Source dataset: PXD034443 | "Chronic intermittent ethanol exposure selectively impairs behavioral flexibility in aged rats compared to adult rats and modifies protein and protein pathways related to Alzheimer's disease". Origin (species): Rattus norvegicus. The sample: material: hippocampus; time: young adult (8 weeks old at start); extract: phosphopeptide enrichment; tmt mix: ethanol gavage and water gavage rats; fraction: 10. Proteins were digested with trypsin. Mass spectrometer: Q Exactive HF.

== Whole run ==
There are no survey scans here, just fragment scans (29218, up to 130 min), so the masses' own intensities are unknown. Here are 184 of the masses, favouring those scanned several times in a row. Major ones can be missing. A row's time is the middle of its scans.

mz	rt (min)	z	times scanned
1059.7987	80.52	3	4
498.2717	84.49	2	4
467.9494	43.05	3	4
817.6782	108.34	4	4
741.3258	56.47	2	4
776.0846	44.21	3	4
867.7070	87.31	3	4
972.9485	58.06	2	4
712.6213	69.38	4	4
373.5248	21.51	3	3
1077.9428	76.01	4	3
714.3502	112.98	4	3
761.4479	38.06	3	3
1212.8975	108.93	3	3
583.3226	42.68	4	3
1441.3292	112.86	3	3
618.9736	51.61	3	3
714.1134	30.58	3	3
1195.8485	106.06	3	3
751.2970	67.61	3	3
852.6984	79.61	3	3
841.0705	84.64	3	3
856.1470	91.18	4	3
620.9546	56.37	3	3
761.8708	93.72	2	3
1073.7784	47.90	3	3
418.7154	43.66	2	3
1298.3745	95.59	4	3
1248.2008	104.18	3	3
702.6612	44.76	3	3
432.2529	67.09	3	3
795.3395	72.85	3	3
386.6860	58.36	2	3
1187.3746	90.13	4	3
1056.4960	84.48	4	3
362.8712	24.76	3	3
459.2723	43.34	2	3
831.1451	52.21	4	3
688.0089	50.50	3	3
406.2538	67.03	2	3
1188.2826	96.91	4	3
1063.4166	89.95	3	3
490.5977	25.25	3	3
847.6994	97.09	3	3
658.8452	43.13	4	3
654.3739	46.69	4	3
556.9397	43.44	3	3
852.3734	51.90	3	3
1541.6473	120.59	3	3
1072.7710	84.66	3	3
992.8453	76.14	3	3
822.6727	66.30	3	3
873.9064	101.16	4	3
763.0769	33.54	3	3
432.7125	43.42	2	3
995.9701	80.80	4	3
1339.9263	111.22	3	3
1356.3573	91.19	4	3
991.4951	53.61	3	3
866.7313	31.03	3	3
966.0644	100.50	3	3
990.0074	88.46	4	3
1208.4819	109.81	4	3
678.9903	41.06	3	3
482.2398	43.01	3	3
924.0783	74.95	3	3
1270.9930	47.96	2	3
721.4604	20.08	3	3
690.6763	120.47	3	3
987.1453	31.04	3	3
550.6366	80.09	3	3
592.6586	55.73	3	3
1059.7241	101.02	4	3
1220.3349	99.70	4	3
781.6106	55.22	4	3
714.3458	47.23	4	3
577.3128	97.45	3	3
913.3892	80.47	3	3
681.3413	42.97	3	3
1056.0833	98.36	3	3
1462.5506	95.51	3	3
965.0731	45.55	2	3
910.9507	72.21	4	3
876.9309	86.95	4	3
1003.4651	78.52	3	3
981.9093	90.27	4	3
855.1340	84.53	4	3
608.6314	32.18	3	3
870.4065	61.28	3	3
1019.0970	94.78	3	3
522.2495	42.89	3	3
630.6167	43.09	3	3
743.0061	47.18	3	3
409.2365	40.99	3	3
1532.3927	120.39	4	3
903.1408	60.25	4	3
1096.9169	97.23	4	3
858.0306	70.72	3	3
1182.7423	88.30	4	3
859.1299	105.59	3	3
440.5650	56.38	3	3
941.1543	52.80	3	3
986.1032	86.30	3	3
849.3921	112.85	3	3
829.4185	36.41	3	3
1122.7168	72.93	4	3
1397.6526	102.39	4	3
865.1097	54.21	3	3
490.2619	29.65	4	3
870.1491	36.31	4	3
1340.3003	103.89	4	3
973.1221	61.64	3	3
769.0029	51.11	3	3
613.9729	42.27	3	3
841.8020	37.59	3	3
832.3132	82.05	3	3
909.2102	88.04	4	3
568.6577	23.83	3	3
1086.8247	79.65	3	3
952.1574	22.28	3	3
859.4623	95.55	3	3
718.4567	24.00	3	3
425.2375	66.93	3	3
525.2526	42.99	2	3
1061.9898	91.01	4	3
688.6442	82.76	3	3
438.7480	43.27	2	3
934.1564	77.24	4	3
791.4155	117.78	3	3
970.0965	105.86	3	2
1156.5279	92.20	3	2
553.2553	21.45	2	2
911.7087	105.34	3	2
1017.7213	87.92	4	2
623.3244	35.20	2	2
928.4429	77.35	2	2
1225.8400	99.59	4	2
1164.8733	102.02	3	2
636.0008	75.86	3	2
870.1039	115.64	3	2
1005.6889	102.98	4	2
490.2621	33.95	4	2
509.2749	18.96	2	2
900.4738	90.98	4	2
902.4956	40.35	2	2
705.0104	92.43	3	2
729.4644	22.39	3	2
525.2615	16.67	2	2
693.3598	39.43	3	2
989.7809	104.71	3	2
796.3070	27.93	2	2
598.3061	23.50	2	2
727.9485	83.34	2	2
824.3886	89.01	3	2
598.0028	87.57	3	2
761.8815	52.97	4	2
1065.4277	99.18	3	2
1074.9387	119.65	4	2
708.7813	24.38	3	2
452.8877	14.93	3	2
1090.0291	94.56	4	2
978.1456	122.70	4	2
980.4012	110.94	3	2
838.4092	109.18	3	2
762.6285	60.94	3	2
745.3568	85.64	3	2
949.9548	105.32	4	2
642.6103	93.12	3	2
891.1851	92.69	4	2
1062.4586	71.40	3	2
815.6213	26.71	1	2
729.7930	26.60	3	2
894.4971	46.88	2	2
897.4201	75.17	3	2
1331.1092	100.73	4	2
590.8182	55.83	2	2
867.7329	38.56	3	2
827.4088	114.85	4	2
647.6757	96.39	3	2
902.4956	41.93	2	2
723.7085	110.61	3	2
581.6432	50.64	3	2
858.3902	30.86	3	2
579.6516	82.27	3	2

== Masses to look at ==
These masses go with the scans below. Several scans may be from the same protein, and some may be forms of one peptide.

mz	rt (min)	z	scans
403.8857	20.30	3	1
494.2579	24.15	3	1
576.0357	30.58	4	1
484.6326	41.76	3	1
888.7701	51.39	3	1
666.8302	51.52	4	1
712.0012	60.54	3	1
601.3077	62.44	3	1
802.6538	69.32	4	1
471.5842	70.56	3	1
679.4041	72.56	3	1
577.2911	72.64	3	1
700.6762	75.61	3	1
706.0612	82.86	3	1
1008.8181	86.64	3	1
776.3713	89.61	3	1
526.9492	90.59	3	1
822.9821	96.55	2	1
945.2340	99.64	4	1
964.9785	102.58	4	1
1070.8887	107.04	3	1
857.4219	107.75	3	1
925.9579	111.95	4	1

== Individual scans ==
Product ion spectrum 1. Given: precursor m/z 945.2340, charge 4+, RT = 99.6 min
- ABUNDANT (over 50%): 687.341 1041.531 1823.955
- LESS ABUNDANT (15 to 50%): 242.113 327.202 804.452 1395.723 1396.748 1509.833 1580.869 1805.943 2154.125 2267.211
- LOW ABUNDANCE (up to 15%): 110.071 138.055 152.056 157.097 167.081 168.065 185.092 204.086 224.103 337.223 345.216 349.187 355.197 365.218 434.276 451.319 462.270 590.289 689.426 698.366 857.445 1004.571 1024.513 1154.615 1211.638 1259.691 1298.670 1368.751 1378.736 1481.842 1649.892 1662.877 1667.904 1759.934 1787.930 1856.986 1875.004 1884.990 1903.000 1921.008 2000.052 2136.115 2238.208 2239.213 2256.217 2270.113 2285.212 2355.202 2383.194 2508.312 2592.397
Interpreted peaks: 590.289 -> y6, 687.341 -> y7, 857.445 -> y9, 1041.531 -> y11, 1154.615 -> y12, 1211.638 -> y13, 1298.670 -> y14, 1395.723 -> y15, 698.366 -> y15 2+, 1662.877 -> y18, 1759.934 -> y19, 1856.986 -> y20, 689.426 -> b3, 345.216 -> b3 2+, 1024.513 -> y11-NH3, 224.103 -> int PSG-H2O, 242.113 -> int PSG, 349.187 -> int PPPG, 355.197 -> int GLPS, 365.218 -> int PPGL, 462.270 -> int PPPGL, 110.071 -> H immonium
Candidate peptides:
- [TMTpro]-RLN[Deamidated]NLS[Phospho]PASHLASSSPPPGLPSGLPSGLPSGSPSR as its M+1 isotope, 0.90
Source protein: SRC kinase signaling inhibitor 1 (Srcin1, Q9QXY2)

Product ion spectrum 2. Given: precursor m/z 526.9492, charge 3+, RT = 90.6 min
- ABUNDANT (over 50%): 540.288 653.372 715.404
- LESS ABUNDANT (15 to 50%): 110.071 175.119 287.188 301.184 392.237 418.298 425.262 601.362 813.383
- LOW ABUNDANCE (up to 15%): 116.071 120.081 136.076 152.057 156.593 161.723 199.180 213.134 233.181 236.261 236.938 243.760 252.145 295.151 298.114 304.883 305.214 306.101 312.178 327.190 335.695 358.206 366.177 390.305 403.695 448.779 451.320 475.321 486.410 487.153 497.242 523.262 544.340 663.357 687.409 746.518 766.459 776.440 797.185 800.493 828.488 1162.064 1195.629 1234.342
Interpreted peaks: 175.119 -> y1, 312.178 -> y2, 156.593 -> y2 2+, 425.262 -> y3, 213.134 -> y3 2+, 540.288 -> y4, 653.372 -> y5, 327.190 -> y5 2+, 766.459 -> y6, 418.298 -> b1, 475.321 -> b2, 813.383 -> b5, 295.151 -> y2-NH3, 523.262 -> y4-NH3, 544.340 -> b3-H3PO4, 601.362 -> b4-H3PO4, 715.404 -> b5-H3PO4, 828.488 -> b6-H3PO4, 390.305 -> a1, 366.177 -> int DLH, 110.071 -> H immonium, 305.214 -> intact tag
Candidate peptides:
- [TMTpro]-LGS[Phospho]GNLLDLHR, 0.99
Source protein: 5-azacytidine induced gene 1 (Predicted), isoform CRA_a (Cep131, A6HLA8)

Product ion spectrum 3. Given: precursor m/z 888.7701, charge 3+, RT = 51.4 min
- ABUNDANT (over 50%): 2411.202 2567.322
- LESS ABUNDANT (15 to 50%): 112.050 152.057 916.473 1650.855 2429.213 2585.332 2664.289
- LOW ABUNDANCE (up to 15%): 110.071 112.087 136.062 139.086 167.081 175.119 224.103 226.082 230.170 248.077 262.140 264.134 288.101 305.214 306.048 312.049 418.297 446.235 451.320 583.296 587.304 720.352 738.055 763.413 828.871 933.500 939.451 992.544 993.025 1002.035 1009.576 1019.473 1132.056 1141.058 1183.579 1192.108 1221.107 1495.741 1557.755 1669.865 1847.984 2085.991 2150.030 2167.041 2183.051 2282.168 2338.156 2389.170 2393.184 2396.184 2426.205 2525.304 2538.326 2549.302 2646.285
Interpreted peaks: 175.119 -> y1, 446.235 -> y4, 583.296 -> y5, 720.352 -> y6, 916.473 -> y8, 418.297 -> b1, 1009.576 -> b7, 1557.755 -> y15-H3PO4, 992.544 -> b7-NH3, 1650.855 -> b14-H3PO4, 2664.289 -> precursor, 110.071 -> H immonium, 112.087 -> R-NH3 immonium, 305.214 -> intact tag
Candidate peptides:
- [TMTpro]-LSYAGGRPPSYAGS[Phospho]PVHHAAER, 0.85
- [TMTpro]-LSYAGGRPPS[Phospho]YAGSPVHHAAER, 0.05
Source protein: SRC kinase signaling inhibitor 1 (Srcin1, Q9QXY2)

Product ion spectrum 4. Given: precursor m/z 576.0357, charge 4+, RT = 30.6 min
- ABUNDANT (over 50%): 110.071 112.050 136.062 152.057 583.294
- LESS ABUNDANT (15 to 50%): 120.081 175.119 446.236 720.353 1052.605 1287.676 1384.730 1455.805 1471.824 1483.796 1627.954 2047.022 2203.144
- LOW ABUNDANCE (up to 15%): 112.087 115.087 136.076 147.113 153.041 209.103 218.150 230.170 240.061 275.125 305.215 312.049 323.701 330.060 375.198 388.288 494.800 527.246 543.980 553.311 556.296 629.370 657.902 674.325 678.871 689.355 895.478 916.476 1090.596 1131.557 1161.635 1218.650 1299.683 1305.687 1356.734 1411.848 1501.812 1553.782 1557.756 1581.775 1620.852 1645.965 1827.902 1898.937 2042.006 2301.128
Against scan 3, the neutral mass is about 363.17 Da lighter. The peaks in common include that scan's y1, y4, y5, y6 and y8.
Interpreted peaks: 175.119 -> y1, 375.198 -> y3, 446.236 -> y4, 583.294 -> y5, 720.353 -> y6, 916.476 -> y8, 323.701 -> b4 2+, 1090.596 -> b8, 1161.635 -> b9, 1218.650 -> b10, 1581.775 -> b13, 1557.756 -> y15-H3PO4, 1827.902 -> y18-H3PO4, 629.370 -> b4-NH3, 1287.676 -> b11-H3PO4, 1384.730 -> b12-H3PO4, 1483.796 -> b13-H3PO4, 1620.852 -> b14-H3PO4, 1553.782 -> a13, 2301.128 -> precursor, 110.071 -> H immonium, 112.087 -> R-NH3 immonium, 136.076 -> Y immonium, 305.215 -> intact tag
Candidate peptides:
- [TMTpro]-AGGRPPSYAGS[Phospho]PVHHAAER, 0.99
Source protein: SRC kinase signaling inhibitor 1 (Srcin1, Q9QXY2)

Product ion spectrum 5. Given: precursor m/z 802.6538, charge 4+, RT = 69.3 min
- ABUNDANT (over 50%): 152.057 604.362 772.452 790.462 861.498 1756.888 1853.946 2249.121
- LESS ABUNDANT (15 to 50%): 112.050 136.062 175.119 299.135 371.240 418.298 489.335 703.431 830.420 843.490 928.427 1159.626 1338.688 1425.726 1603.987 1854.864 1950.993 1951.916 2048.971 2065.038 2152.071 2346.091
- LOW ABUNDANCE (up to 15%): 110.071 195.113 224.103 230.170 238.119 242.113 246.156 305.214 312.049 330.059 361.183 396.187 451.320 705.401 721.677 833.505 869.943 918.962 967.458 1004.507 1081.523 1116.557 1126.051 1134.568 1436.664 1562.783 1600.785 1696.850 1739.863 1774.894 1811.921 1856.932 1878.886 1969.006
Interpreted peaks: 175.119 -> y1, 371.240 -> y3, 1436.664 -> y13, 1854.864 -> y17, 1951.916 -> y18, 2048.971 -> y19, 721.677 -> y21 3+, 418.298 -> b1, 489.335 -> b2, 604.362 -> b3, 703.431 -> b4, 790.462 -> b5, 861.498 -> b6, 1159.626 -> b10, 1338.688 -> y13-H3PO4, 1425.726 -> y14-H3PO4, 1562.783 -> y15-H3PO4, 830.420 -> y16-H3PO4 2+, 1756.888 -> y17-H3PO4, 1853.946 -> y18-H3PO4, 967.458 -> y18-H2O 2+, 1950.993 -> y19-H3PO4, 1004.507 -> y20-H3PO4 2+, 2065.038 -> y21-H3PO4, 2152.071 -> y22-H3PO4, 2249.121 -> y23-H3PO4, 772.452 -> b5-H2O, 843.490 -> b6-H2O, 833.505 -> a6, 195.113 -> int PP, 224.103 -> int PSG-H2O, 242.113 -> int PSG, 299.135 -> int PSGG, 396.187 -> int PSGGP, 110.071 -> H immonium, 305.214 -> intact tag
Candidate peptides:
- [TMTpro]-LADVSAPSGGPPPPHSPYSGPPSRGS[Phospho]PVR, 0.45
- [TMTpro]-LADVSAPSGGPPPPHSPYSGPPS[Phospho]RGSPVR, 0.20
- [TMTpro]-LADVSAPSGGPPPPHSPYS[Phospho]GPPSRGSPVR, 0.20
- [TMTpro]-LADVSAPSGGPPPPHS[Phospho]PYSGPPSRGSPVR, 0.10
Source protein: SRC kinase signaling inhibitor 1 (Srcin1, Q9QXY2)

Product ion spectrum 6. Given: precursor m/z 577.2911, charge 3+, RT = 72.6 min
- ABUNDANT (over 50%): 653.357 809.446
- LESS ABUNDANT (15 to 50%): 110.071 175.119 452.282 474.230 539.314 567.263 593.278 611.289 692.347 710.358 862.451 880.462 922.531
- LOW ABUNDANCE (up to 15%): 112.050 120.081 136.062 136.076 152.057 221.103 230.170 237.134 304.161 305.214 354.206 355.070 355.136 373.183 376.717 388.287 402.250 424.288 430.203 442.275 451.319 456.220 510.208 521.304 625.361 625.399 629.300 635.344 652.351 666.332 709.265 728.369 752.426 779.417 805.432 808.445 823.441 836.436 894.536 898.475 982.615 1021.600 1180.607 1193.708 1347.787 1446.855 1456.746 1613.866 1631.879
Interpreted peaks: 175.119 -> y1, 304.161 -> y2, 709.265 -> y5, 355.136 -> y5 2+, 452.282 -> b1, 539.314 -> b2, 653.357 -> b3, 752.426 -> b4, 809.446 -> b5, 922.531 -> b6, 1021.600 -> b7, 373.183 -> y3-H3PO4, 474.230 -> y4-H3PO4, 611.289 -> y5-H3PO4, 710.358 -> y6-H3PO4, 823.441 -> y7-H3PO4, 880.462 -> y8-H3PO4, 1180.607 -> y11-H3PO4, 521.304 -> b2-H2O, 635.344 -> b3-H2O, 424.288 -> a1, 625.361 -> a3, 894.536 -> a6, 237.134 -> int VH, 110.071 -> H immonium, 120.081 -> F immonium, 305.214 -> intact tag
Candidate peptides:
- [TMTpro]-FSNVGLVHTS[Phospho]ER, 0.95
Source protein: SRC kinase signaling inhibitor 1 (Srcin1, Q9QXY2)

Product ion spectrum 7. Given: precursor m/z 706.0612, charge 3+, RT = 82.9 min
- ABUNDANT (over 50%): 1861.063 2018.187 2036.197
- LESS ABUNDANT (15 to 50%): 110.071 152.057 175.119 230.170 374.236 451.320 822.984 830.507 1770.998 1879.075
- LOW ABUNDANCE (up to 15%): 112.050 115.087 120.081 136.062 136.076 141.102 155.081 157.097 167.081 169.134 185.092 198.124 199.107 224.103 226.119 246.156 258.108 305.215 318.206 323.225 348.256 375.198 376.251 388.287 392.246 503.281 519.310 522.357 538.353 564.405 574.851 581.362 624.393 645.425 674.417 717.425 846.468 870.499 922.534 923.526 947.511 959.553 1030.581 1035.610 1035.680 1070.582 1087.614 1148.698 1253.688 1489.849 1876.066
Interpreted peaks: 175.119 -> y1, 246.156 -> y2, 375.198 -> y3, 922.534 -> y5, 1035.610 -> y6, 1148.698 -> y7, 574.851 -> y7 2+, 822.984 -> y12 2+, 870.499 -> b6-H3PO4, 305.215 -> intact tag
Candidate peptides:
- [TMTpro]-S[Phospho]PNTAILIK[TMTpro]DEAR, 0.80
- [TMTpro]-SPNT[Phospho]AILIK[TMTpro]DEAR, 0.05
Source protein: SRC kinase signaling inhibitor 1 (Srcin1, Q9QXY2)

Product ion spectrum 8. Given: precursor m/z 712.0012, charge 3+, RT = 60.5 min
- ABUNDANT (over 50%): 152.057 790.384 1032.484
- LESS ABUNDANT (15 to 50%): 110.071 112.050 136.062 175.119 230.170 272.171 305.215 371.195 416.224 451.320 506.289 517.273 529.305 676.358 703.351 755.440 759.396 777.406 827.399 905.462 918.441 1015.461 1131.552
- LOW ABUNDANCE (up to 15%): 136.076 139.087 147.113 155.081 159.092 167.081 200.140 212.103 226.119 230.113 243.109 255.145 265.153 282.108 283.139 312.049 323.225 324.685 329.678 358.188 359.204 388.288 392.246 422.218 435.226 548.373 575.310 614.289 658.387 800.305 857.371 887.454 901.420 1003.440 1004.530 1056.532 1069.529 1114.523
Interpreted peaks: 175.119 -> y1, 272.171 -> y2, 359.204 -> y3, 416.224 -> y4, 517.273 -> y5, 703.351 -> y6, 790.384 -> y7, 918.441 -> y8, 1032.484 -> y9, 1131.552 -> y10, 392.246 -> b1, 506.289 -> b2, 1003.440 -> b6, 255.145 -> y2-NH3, 901.420 -> y8-NH3, 1015.461 -> y9-NH3, 1114.523 -> y10-NH3, 575.310 -> b3-H3PO4, 676.358 -> b4-H3PO4, 777.406 -> b5-H3PO4, 857.371 -> b5-H2O, 905.462 -> b6-H3PO4, 1004.530 -> b7-H3PO4, 212.103 -> int TQ-H2O, 230.113 -> int TQ, 243.109 -> int NQ, 159.092 -> W immonium, 305.215 -> intact tag
Candidate peptides:
- [TMTpro]-SNS[Phospho]TTQVNQSWTGSPR, 0.85
- [TMTpro]-SNST[Phospho]TQVNQSWTGSPR, 0.10
Source protein: 5-azacytidine induced gene 1 (Predicted), isoform CRA_a (Cep131, A6HLA8)

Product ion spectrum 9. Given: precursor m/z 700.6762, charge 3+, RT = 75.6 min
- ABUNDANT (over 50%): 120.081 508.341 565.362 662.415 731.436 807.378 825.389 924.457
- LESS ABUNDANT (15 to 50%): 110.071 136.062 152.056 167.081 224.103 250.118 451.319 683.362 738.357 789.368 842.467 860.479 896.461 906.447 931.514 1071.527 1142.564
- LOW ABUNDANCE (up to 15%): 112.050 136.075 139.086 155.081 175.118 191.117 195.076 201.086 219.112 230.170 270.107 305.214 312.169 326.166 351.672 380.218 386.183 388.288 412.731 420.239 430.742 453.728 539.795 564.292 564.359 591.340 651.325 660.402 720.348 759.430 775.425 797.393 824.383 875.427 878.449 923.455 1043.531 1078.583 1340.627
Interpreted peaks: 451.319 -> y1, 508.341 -> y2, 565.362 -> y3, 662.415 -> y4, 420.239 -> b1, 564.292 -> b3, 651.325 -> b4, 738.357 -> b5, 825.389 -> b6, 924.457 -> b7, 1071.527 -> b8, 1142.564 -> b9, 731.436 -> y5-H3PO4, 860.479 -> y6-H3PO4, 430.742 -> y6-H3PO4 2+, 931.514 -> y7-H3PO4, 1078.583 -> y8-H3PO4, 539.795 -> y8-H3PO4 2+, 720.348 -> b5-H2O, 807.378 -> b6-H2O, 906.447 -> b7-H2O, 1340.627 -> b11-H3PO4, 797.393 -> a6, 896.461 -> a7, 1043.531 -> a8, 155.081 -> int PG, 191.117 -> int FA-CO, 201.086 -> int AE, 219.112 -> int FA, 120.081 -> F immonium, 305.214 -> intact tag
Candidate peptides:
- [TMTpro]-DSGSSSVFAES[Phospho]PGGK[TMTpro], 0.99
Source protein: SRC kinase signaling inhibitor 1 (Srcin1, Q9QXY2)

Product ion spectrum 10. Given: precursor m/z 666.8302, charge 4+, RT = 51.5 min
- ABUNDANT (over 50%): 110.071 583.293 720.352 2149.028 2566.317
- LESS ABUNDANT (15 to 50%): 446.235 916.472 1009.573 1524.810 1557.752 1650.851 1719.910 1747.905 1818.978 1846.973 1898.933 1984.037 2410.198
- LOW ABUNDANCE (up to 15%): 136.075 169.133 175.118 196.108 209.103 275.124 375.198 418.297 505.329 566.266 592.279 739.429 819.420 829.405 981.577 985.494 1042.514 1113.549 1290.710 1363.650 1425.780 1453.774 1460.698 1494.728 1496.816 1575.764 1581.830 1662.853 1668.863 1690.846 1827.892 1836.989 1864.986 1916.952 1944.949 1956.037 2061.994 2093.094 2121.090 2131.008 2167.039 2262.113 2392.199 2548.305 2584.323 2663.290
Same neutral mass as scan 3, in a different charge state and at about the same time. Recurring here: scan 3's b1, b7, y1, y4, y5, y6 and y8.
Interpreted peaks: 175.118 -> y1, 375.198 -> y3, 446.235 -> y4, 583.293 -> y5, 720.352 -> y6, 819.420 -> y7, 916.472 -> y8, 418.297 -> b1, 505.329 -> b2, 739.429 -> b4, 1009.573 -> b7, 1290.710 -> b10, 1453.774 -> b11, 1524.810 -> b12, 1581.830 -> b13, 1944.949 -> b16, 566.266 -> y5-NH3, 985.494 -> y9-H3PO4, 1042.514 -> y10-H3PO4, 1113.549 -> y11-H3PO4, 1363.650 -> y13-H3PO4, 1460.698 -> y14-H3PO4, 1557.752 -> y15-H3PO4, 1898.933 -> y19-H3PO4, 2061.994 -> y20-H3PO4, 2149.028 -> y21-H3PO4, 1650.851 -> b14-H3PO4, 1747.905 -> b15-H3PO4, 1846.973 -> b16-H3PO4, 1984.037 -> b17-H3PO4, 2121.090 -> b18-H3PO4, 2392.199 -> b21-H3PO4, 981.577 -> a7, 1425.780 -> a11, 1496.816 -> a12, 1916.952 -> a16, 209.103 -> int HA, 275.124 -> int HH, 110.071 -> H immonium, 136.075 -> Y immonium
Candidate peptides:
- [TMTpro]-LSYAGGRPPSYAGS[Phospho]PVHHAAER, 0.99
Source protein: SRC kinase signaling inhibitor 1 (Srcin1, Q9QXY2)

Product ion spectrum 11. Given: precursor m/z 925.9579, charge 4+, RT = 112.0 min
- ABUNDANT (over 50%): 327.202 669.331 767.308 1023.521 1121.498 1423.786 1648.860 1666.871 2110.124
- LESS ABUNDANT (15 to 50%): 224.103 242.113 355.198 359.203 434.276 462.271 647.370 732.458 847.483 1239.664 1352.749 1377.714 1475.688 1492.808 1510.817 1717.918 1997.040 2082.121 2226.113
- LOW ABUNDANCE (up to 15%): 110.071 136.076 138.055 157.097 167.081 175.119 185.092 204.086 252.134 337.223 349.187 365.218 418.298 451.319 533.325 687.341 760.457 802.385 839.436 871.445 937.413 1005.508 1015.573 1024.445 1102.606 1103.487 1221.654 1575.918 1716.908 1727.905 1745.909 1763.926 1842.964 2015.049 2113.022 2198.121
Interpreted peaks: 175.119 -> y1, 359.203 -> y3, 252.134 -> y5 2+, 767.308 -> y7, 937.413 -> y9, 1024.445 -> y10, 1121.498 -> y11, 1475.688 -> y15, 418.298 -> b1, 533.325 -> b2, 647.370 -> b3, 760.457 -> b4, 2113.022 -> b18, 2226.113 -> b19, 669.331 -> y7-H3PO4, 839.436 -> y9-H3PO4, 1023.521 -> y11-H3PO4, 1103.487 -> y11-H2O, 1377.714 -> y15-H3PO4, 1221.654 -> b9-H3PO4, 1492.808 -> b12-H3PO4, 1666.871 -> b14-H3PO4, 1763.926 -> b15-H3PO4, 2015.049 -> b18-H3PO4, 732.458 -> a4, 2198.121 -> a19, 157.097 -> int SP-CO, 167.081 -> int SP-H2O, 185.092 -> int SP, 224.103 -> int PSG-H2O, 242.113 -> int PSG, 349.187 -> int PPPG, 355.198 -> int GLPS, 365.218 -> int PPGL, 462.271 -> int PPPGL, 110.071 -> H immonium
Candidate peptides:
- [TMTpro]-LN[Deamidated]NLS[Phospho]PASHLASSSPPPGLPSGLPSGLPS[Phospho]GSPSR, 0.85
Source protein: SRC kinase signaling inhibitor 1 (Srcin1, Q9QXY2)

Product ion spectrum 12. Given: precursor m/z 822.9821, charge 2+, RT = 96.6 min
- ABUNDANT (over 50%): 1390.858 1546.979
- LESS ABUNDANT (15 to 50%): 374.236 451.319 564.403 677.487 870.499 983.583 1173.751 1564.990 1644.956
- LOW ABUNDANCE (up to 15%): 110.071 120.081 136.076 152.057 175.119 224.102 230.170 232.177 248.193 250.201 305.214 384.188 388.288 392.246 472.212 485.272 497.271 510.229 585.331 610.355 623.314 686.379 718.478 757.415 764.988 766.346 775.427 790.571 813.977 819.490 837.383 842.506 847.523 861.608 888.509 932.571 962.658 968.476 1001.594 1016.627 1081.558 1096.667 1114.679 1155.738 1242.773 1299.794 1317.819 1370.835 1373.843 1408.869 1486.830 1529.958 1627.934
Interpreted peaks: 451.319 -> y1, 564.403 -> y2, 677.487 -> y3, 790.571 -> y4, 861.608 -> y5, 962.658 -> y6, 1173.751 -> y8, 472.212 -> b1, 968.476 -> b6, 1081.558 -> b7, 1155.738 -> y8-H2O, 585.331 -> b3-H3PO4, 686.379 -> b4-H3PO4, 766.346 -> b4-H2O, 757.415 -> b5-H3PO4, 837.383 -> b5-H2O, 870.499 -> b6-H3PO4, 983.583 -> b7-H3PO4, 1096.667 -> b8-H3PO4, 813.977 -> precursor-H2O 2+, 1644.956 -> precursor, 384.188 -> int PNTA, 497.271 -> int PNTAI, 610.355 -> int PNTAIL, 305.214 -> intact tag
Candidate peptides:
- [TMTpro]-S[Phospho]PNTAILIK[TMTpro], 0.99
Source protein: SRC kinase signaling inhibitor 1 (Srcin1, Q9QXY2)

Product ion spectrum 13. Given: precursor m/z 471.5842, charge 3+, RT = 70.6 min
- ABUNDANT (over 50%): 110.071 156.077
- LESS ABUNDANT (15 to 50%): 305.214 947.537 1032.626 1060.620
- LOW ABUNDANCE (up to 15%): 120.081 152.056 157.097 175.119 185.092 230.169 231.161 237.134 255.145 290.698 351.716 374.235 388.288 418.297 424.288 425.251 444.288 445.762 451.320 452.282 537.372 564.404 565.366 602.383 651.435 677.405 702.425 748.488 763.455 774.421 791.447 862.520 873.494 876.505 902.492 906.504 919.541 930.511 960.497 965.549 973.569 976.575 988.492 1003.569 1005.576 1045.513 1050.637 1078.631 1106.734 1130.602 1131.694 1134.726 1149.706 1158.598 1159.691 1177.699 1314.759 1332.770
Interpreted peaks: 156.077 -> y1, 255.145 -> y2, 425.251 -> y4, 231.161 -> b1 2+, 988.492 -> b5, 1045.513 -> b6, 1158.598 -> b7, 237.134 -> y2-H2O, 677.405 -> b3-H3PO4, 791.447 -> b4-H3PO4, 445.762 -> b5-H3PO4 2+, 947.537 -> b6-H3PO4, 1060.620 -> b7-H3PO4, 1159.691 -> b8-H3PO4, 960.497 -> a5, 1130.602 -> a7, 157.097 -> int VG, 110.071 -> H immonium, 120.081 -> F immonium, 305.214 -> intact tag
Candidate peptides:
- [TMTpro]-RFS[Phospho]NVGLVH, 0.99
Source protein: SRC kinase signaling inhibitor 1 (Srcin1, Q9QXY2)

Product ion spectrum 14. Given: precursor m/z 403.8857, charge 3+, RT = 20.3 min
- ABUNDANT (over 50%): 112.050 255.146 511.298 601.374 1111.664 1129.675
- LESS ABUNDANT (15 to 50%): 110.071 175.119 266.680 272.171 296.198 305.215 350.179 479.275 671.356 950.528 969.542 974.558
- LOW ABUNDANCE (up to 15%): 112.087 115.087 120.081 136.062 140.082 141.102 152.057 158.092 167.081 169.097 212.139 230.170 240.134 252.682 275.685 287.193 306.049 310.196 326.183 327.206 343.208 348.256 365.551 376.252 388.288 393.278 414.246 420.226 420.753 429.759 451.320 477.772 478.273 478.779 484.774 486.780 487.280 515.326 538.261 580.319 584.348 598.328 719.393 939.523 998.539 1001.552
Interpreted peaks: 175.119 -> y1, 272.171 -> y2, 343.208 -> y3, 414.246 -> y4, 511.298 -> y5, 376.252 -> b1, 266.680 -> b2 2+, 350.179 -> b3 2+, 158.092 -> y1-NH3, 255.146 -> y2-NH3, 326.183 -> y3-NH3, 580.319 -> y6-H3PO4, 515.326 -> b2-NH3, 601.374 -> b3-H3PO4, 420.753 -> b6-H3PO4 2+, 348.256 -> a1, 671.356 -> a3, 240.134 -> int PAA, 112.087 -> R-NH3 immonium, 305.215 -> intact tag
Candidate peptides:
- [TMTpro]-ARS[Phospho]PAAPR, 0.90

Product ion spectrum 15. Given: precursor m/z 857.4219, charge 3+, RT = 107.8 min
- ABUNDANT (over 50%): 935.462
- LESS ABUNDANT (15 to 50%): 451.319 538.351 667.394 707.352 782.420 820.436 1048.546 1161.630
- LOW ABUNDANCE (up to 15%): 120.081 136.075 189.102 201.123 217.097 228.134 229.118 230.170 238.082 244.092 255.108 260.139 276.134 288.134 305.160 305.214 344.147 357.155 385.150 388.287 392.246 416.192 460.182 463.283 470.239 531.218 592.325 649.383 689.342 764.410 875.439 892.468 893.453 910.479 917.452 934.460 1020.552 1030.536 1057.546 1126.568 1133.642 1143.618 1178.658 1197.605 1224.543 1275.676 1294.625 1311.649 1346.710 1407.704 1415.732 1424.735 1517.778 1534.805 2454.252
Interpreted peaks: 451.319 -> y1, 538.351 -> y2, 667.394 -> y3, 782.420 -> y4, 910.479 -> y5, 1057.546 -> y6, 1224.543 -> y7, 392.246 -> b1, 463.283 -> b2, 592.325 -> b3, 707.352 -> b4, 820.436 -> b5, 935.462 -> b6, 1048.546 -> b7, 1161.630 -> b8, 1275.676 -> b9, 1346.710 -> b10, 649.383 -> y3-H2O, 764.410 -> y4-H2O, 892.468 -> y5-H2O, 893.453 -> y5-NH3, 1126.568 -> y7-H3PO4, 1197.605 -> y8-H3PO4, 1311.649 -> y9-H3PO4, 1424.735 -> y10-H3PO4, 689.342 -> b4-H2O, 917.452 -> b6-H2O, 1030.536 -> b7-H2O, 1143.618 -> b8-H2O, 1415.732 -> b11-H3PO4, 1020.552 -> a7, 1133.642 -> a8, 201.123 -> int DL-CO, 228.134 -> int LN, 229.118 -> int DL, 244.092 -> int QD, 276.134 -> int FQ, 344.147 -> int DLD, 120.081 -> F immonium, 305.214 -> intact tag
Candidate peptides:
- [TMTpro]-SAEDLDLLNAS[Phospho]FQDESK[TMTpro], 0.99
Source protein: Synaptojanin-1 (Synj1, Q62910)

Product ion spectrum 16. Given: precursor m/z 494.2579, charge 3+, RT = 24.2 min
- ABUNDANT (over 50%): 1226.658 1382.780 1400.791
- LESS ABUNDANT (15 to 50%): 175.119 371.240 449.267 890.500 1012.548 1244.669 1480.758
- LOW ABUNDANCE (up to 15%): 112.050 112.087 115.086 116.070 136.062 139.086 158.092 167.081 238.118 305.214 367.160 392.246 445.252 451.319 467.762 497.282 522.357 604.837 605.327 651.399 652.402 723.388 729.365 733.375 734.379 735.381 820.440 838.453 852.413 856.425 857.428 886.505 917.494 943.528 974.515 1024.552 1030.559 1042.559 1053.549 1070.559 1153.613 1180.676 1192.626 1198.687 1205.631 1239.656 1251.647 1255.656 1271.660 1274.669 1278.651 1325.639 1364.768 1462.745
Interpreted peaks: 175.119 -> y1, 371.240 -> y3, 392.246 -> b1, 449.267 -> b2, 886.505 -> b6, 943.528 -> b7, 158.092 -> y1-NH3, 497.282 -> y5-H3PO4, 467.762 -> y9-H3PO4 2+, 1012.548 -> b8-H3PO4, 604.837 -> b10-H3PO4 2+, 1480.758 -> precursor, 112.087 -> R-NH3 immonium, 305.214 -> intact tag
Candidate peptides:
- [TMTpro]-SGPPSRGS[Phospho]PVR, 0.99
Source protein: SRC kinase signaling inhibitor 1 (Srcin1, Q9QXY2)

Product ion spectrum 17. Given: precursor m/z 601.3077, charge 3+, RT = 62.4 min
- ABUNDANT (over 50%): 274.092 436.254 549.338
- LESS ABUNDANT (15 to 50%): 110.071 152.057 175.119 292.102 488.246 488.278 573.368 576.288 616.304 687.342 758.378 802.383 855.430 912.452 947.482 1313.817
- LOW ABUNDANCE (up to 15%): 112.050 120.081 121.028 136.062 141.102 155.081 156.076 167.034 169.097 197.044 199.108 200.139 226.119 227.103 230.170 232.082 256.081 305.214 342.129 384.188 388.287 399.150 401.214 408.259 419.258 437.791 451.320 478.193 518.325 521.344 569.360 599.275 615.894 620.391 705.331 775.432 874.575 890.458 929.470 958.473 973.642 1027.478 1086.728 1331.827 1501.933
Interpreted peaks: 175.119 -> y1, 401.214 -> y3, 488.246 -> y4, 616.304 -> y5, 687.342 -> y6, 758.378 -> y7, 855.430 -> y8, 912.452 -> y9, 1027.478 -> y10, 436.254 -> b1, 549.338 -> b2, 775.432 -> b4, 890.458 -> b5, 947.482 -> b6, 384.188 -> y3-NH3, 599.275 -> y5-NH3, 929.470 -> b6-H2O, 408.259 -> a1, 521.344 -> a2, 141.102 -> int PA-CO, 155.081 -> int GP, 169.097 -> int PA, 199.108 -> int PE-CO, 226.119 -> int GPA, 227.103 -> int PE, 342.129 -> int PED, 399.150 -> int PEDG, 305.214 -> intact tag
Candidate peptides:
- [TMTpro]-MIPEDGPAAQSPER, 0.99
Source protein: 2-oxoglutarate dehydrogenase-like, mitochondrial (Ogdhl, D3ZQD3)

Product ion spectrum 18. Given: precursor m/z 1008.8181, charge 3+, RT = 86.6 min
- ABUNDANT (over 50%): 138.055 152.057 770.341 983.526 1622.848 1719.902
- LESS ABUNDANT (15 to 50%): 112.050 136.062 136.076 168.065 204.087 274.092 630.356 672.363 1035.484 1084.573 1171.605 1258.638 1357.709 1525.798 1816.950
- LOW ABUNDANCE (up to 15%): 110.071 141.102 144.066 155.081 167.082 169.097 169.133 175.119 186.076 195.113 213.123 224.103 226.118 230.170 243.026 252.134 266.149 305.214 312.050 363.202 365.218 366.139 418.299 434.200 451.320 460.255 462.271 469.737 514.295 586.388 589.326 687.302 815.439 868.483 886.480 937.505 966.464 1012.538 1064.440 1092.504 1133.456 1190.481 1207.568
Interpreted peaks: 175.119 -> y1, 630.356 -> y6, 815.439 -> y8, 886.480 -> y9, 983.526 -> y10, 1084.573 -> y11, 1171.605 -> y12, 1258.638 -> y13, 1357.709 -> y14, 1525.798 -> y16, 1622.848 -> y17, 1719.902 -> y18, 1816.950 -> y19, 687.302 -> b4, 1064.440 -> b7, 589.326 -> b4-H3PO4, 770.341 -> b5-H3PO4, 966.464 -> b7-H3PO4, 1133.456 -> b8-H2O, 1190.481 -> b9-H2O, 1207.568 -> b10-H3PO4, 141.102 -> int PA-CO, 155.081 -> int GP, 169.097 -> int PA, 195.113 -> int PP, 226.118 -> int QP, 252.134 -> int GPP, 266.149 -> int PPA, 363.202 -> int PPPA, 365.218 -> int PPAV, 460.255 -> int PPPPA, 462.271 -> int PPPAV, 305.214 -> intact tag
Candidate peptides:
- [TMTpro]-S[Phospho]SGAT[Phospho]PVSGPPPPAVSSTPAGQPTAVSR, 0.55
- [TMTpro]-SS[Phospho]GAT[Phospho]PVSGPPPPAVSSTPAGQPTAVSR, 0.45
Source protein: SRC kinase signaling inhibitor 1 (Srcin1, Q9QXY2)

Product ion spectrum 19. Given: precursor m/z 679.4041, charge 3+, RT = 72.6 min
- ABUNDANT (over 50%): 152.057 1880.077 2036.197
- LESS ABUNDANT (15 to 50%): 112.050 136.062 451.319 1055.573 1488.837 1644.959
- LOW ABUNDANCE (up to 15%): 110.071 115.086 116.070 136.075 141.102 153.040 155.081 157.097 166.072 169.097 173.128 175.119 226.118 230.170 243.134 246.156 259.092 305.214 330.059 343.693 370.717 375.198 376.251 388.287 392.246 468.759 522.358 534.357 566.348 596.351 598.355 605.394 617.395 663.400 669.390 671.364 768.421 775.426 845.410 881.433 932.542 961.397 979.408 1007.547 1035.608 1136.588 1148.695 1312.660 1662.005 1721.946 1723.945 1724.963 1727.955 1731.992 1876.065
Interpreted peaks: 175.119 -> y1, 246.156 -> y2, 375.198 -> y3, 1035.608 -> y6, 1148.695 -> y7, 1644.959 -> y12, 392.246 -> b1, 775.426 -> b5, 1662.005 -> b10, 2036.197 -> precursor, 305.214 -> intact tag
Candidate peptides:
- [TMTpro]-SPNTAILIK[TMTpro]DEAR, 0.90
Source protein: SRC kinase signaling inhibitor 1 (Srcin1, Q9QXY2)

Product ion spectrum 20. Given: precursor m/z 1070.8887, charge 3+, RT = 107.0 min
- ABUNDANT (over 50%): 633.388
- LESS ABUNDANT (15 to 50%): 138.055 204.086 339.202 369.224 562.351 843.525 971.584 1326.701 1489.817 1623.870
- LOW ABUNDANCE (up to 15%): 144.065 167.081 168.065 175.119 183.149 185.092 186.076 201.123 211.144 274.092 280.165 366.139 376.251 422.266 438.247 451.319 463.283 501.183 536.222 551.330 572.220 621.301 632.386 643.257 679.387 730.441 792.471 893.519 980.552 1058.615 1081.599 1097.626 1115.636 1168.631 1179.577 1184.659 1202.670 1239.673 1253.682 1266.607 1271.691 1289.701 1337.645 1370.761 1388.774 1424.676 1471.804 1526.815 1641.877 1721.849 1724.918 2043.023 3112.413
Interpreted peaks: 175.119 -> y1, 369.224 -> y3, 536.222 -> y4, 1179.577 -> y10, 1266.607 -> y11, 1337.645 -> y12, 1424.676 -> y13, 1721.849 -> y16, 376.251 -> b1, 463.283 -> b2, 562.351 -> b3, 633.388 -> b4, 730.441 -> b5, 843.525 -> b6, 971.584 -> b7, 1058.615 -> b8, 1115.636 -> b9, 1202.670 -> b10, 1289.701 -> b11, 1388.774 -> b12, 1489.817 -> b13, 438.247 -> y4-H3PO4, 551.330 -> y5-H3PO4, 679.387 -> y6-H3PO4, 792.471 -> y7-H3PO4, 893.519 -> y8-H3PO4, 980.552 -> y9-H3PO4, 1081.599 -> y10-H3PO4, 1168.631 -> y11-H3PO4, 1239.673 -> y12-H3PO4, 1326.701 -> y13-H3PO4, 1526.815 -> y15-H3PO4, 1623.870 -> y16-H3PO4, 1724.918 -> y17-H3PO4, 1097.626 -> b9-H2O, 1184.659 -> b10-H2O, 1271.691 -> b11-H2O, 1370.761 -> b12-H2O, 1471.804 -> b13-H2O, 167.081 -> int PS-H2O, 183.149 -> int PL-CO, 185.092 -> int PS, 201.123 -> int VT, 211.144 -> int PL, 339.202 -> int PLQ
Candidate peptides:
- [TMTpro]-ASVAPLQSGSSVTPSISASTSTLQLS[Phospho]PPR, 0.99
Source protein: Zinc finger protein 280D (Zfp280d, A0ABK0LVH6)

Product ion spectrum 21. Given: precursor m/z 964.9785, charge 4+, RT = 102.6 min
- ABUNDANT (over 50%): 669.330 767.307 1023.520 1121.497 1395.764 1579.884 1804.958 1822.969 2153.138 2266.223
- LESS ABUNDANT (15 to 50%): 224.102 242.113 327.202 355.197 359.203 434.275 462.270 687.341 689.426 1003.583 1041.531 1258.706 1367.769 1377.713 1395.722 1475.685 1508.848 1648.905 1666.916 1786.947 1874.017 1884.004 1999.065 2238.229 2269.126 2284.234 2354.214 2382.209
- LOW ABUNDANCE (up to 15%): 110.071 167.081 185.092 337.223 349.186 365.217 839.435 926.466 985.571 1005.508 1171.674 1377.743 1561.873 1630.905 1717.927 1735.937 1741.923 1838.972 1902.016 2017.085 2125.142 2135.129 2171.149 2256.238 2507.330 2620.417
Compared with scan 11, the neutral mass is about 156.08 Da heavier. Shared peaks include that scan's y3, y7, y11 and y15. Moved by the same mass: that scan's b18 to 2269.126 (b19 here), b19 to 2382.209 (b20 here).
Interpreted peaks: 359.203 -> y3, 767.307 -> y7, 1121.497 -> y11, 1475.685 -> y15, 689.426 -> b3, 2269.126 -> b19, 2382.209 -> b20, 669.330 -> y7-H3PO4, 839.435 -> y9-H3PO4, 926.466 -> y10-H3PO4, 1023.520 -> y11-H3PO4, 1377.713 -> y15-H3PO4, 1741.923 -> y19-H3PO4, 1838.972 -> y20-H3PO4, 985.571 -> b6-H3PO4, 1377.743 -> b10-H3PO4, 1561.873 -> b12-H3PO4, 1648.905 -> b13-H3PO4, 1735.937 -> b14-H3PO4, 1822.969 -> b15-H3PO4, 2017.085 -> b17-H3PO4, 2171.149 -> b19-H3PO4, 2284.234 -> b20-H3PO4, 2354.214 -> a20, 224.102 -> int PSG-H2O, 242.113 -> int PSG, 349.186 -> int PPPG, 355.197 -> int GLPS, 365.217 -> int PPGL, 462.270 -> int PPPGL, 110.071 -> H immonium
Candidate peptides:
- [TMTpro]-RLN[Deamidated]NLS[Phospho]PASHLASSSPPPGLPSGLPSGLPS[Phospho]GSPSR, 0.90
Source protein: SRC kinase signaling inhibitor 1 (Srcin1, Q9QXY2)

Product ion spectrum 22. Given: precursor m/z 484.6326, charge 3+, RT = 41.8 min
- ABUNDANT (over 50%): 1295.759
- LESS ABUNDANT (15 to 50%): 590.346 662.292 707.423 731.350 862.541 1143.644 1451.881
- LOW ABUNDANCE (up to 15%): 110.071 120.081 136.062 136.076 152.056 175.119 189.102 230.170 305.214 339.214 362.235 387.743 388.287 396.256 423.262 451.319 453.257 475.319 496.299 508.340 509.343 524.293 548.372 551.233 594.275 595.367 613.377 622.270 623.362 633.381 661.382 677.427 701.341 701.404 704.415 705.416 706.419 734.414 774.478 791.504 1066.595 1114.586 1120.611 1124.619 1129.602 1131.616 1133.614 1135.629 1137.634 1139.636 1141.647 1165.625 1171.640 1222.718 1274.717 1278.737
Interpreted peaks: 175.119 -> y1, 791.504 -> y4, 396.256 -> y4 2+, 862.541 -> y5, 362.235 -> b1, 475.319 -> b2, 590.346 -> b3, 661.382 -> b4, 677.427 -> y3-NH3, 339.214 -> y3-NH3 2+, 774.478 -> y4-NH3, 387.743 -> y4-NH3 2+, 423.262 -> y5-NH3 2+, 1451.881 -> precursor, 305.214 -> intact tag
Candidate peptides:
- [TMTpro]-GLDAPSK[TMTpro]R, 0.98
Source protein: SRC kinase signaling inhibitor 1 (Srcin1, Q9QXY2)

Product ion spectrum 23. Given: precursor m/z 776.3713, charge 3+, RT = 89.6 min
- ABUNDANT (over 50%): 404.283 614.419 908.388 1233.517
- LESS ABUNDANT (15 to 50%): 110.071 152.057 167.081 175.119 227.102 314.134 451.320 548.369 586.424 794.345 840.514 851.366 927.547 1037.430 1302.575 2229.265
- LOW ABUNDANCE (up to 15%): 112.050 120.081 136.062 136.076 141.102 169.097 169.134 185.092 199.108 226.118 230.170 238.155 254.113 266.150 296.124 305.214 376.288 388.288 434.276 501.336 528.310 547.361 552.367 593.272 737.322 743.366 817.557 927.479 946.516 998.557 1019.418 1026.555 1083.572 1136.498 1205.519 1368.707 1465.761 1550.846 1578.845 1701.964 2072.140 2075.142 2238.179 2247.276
Interpreted peaks: 175.119 -> y1, 593.272 -> y5, 737.322 -> y7, 794.345 -> y8, 851.366 -> y9, 908.388 -> y10, 1037.430 -> y11, 1136.498 -> y12, 404.283 -> b1, 501.336 -> b2, 614.419 -> b3, 840.514 -> b5, 927.547 -> b6, 1019.418 -> y11-H2O, 1205.519 -> y13-H3PO4, 1302.575 -> y14-H3PO4, 376.288 -> a1, 586.424 -> a3, 167.081 -> int SP-H2O, 185.092 -> int SP, 199.108 -> int PE-CO, 227.102 -> int PE, 296.124 -> int PES-H2O, 314.134 -> int PES, 305.214 -> intact tag
Candidate peptides:
- [TMTpro]-VPIPESPS[Phospho]VEGGGGSGTMER, 0.95
Source protein: A-kinase anchoring protein 9 (Akap9, A0A0G2K548)

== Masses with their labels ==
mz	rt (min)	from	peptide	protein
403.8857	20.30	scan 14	[TMTpro]-ARS[Phospho]PAAPR	-
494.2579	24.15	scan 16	[TMTpro]-SGPPSRGS[Phospho]PVR	Srcin1
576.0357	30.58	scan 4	[TMTpro]-AGGRPPSYAGS[Phospho]PVHHAAER	Srcin1
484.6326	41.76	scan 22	[TMTpro]-GLDAPSK[TMTpro]R	Srcin1
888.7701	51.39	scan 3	[TMTpro]-LSYAGGRPPSYAGS[Phospho]PVHHAAER (site uncertain)	Srcin1
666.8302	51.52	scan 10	[TMTpro]-LSYAGGRPPSYAGS[Phospho]PVHHAAER	Srcin1
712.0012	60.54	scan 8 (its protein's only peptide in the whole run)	[TMTpro]-SNS[Phospho]TTQVNQSWTGSPR (site uncertain)	Cep131 (rests on one peptide)
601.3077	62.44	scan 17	[TMTpro]-MIPEDGPAAQSPER	Ogdhl
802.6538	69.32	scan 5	[TMTpro]-LADVSAPSGGPPPPHSPYSGPPSRGS[Phospho]PVR (site uncertain)	Srcin1
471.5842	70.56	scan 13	[TMTpro]-RFS[Phospho]NVGLVH	Srcin1
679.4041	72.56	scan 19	[TMTpro]-SPNTAILIK[TMTpro]DEAR	Srcin1
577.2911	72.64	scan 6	[TMTpro]-FSNVGLVHTS[Phospho]ER	Srcin1
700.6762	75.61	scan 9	[TMTpro]-DSGSSSVFAES[Phospho]PGGK[TMTpro]	Srcin1
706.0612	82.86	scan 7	[TMTpro]-S[Phospho]PNTAILIK[TMTpro]DEAR (site uncertain)	Srcin1
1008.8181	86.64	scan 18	[TMTpro]-S[Phospho]SGAT[Phospho]PVSGPPPPAVSSTPAGQPTAVSR (site uncertain)	Srcin1
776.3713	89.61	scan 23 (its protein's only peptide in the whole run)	[TMTpro]-VPIPESPS[Phospho]VEGGGGSGTMER	Akap9 (rests on one peptide)
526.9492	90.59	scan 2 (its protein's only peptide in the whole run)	[TMTpro]-LGS[Phospho]GNLLDLHR	Cep131 (rests on one peptide)
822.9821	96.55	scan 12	[TMTpro]-S[Phospho]PNTAILIK[TMTpro]	Srcin1
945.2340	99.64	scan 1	[TMTpro]-RLN[Deamidated]NLS[Phospho]PASHLASSSPPPGLPSGLPSGLPSGSPSR as its M+1 isotope	Srcin1
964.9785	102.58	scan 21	[TMTpro]-RLN[Deamidated]NLS[Phospho]PASHLASSSPPPGLPSGLPSGLPS[Phospho]GSPSR	Srcin1
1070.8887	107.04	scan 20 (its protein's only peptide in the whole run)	[TMTpro]-ASVAPLQSGSSVTPSISASTSTLQLS[Phospho]PPR	Zfp280d (rests on one peptide)
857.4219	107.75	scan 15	[TMTpro]-SAEDLDLLNAS[Phospho]FQDESK[TMTpro]	Synj1
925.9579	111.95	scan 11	[TMTpro]-LN[Deamidated]NLS[Phospho]PASHLASSSPPPGLPSGLPSGLPS[Phospho]GSPSR	Srcin1

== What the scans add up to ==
- Scans 1, 3, 4, 5, 6, 7, 9, 10, 11, 12, 13, 16, 18, 19, 21 and 22: 13 peptides of SRC kinase signaling inhibitor 1 (Srcin1, Q9QXY2). These scans cover residues 77-89, 260-272, 328-362, 365-386, 512-540, 546-560, 654-681 and 927-934 of its 1197 residues.
- Scans 2 and 8: 2 peptides of 5-azacytidine induced gene 1 (Predicted), isoform CRA_a (Cep131, A6HLA8). These scans cover residues 76-91 and 302-312 of its 1069 residues.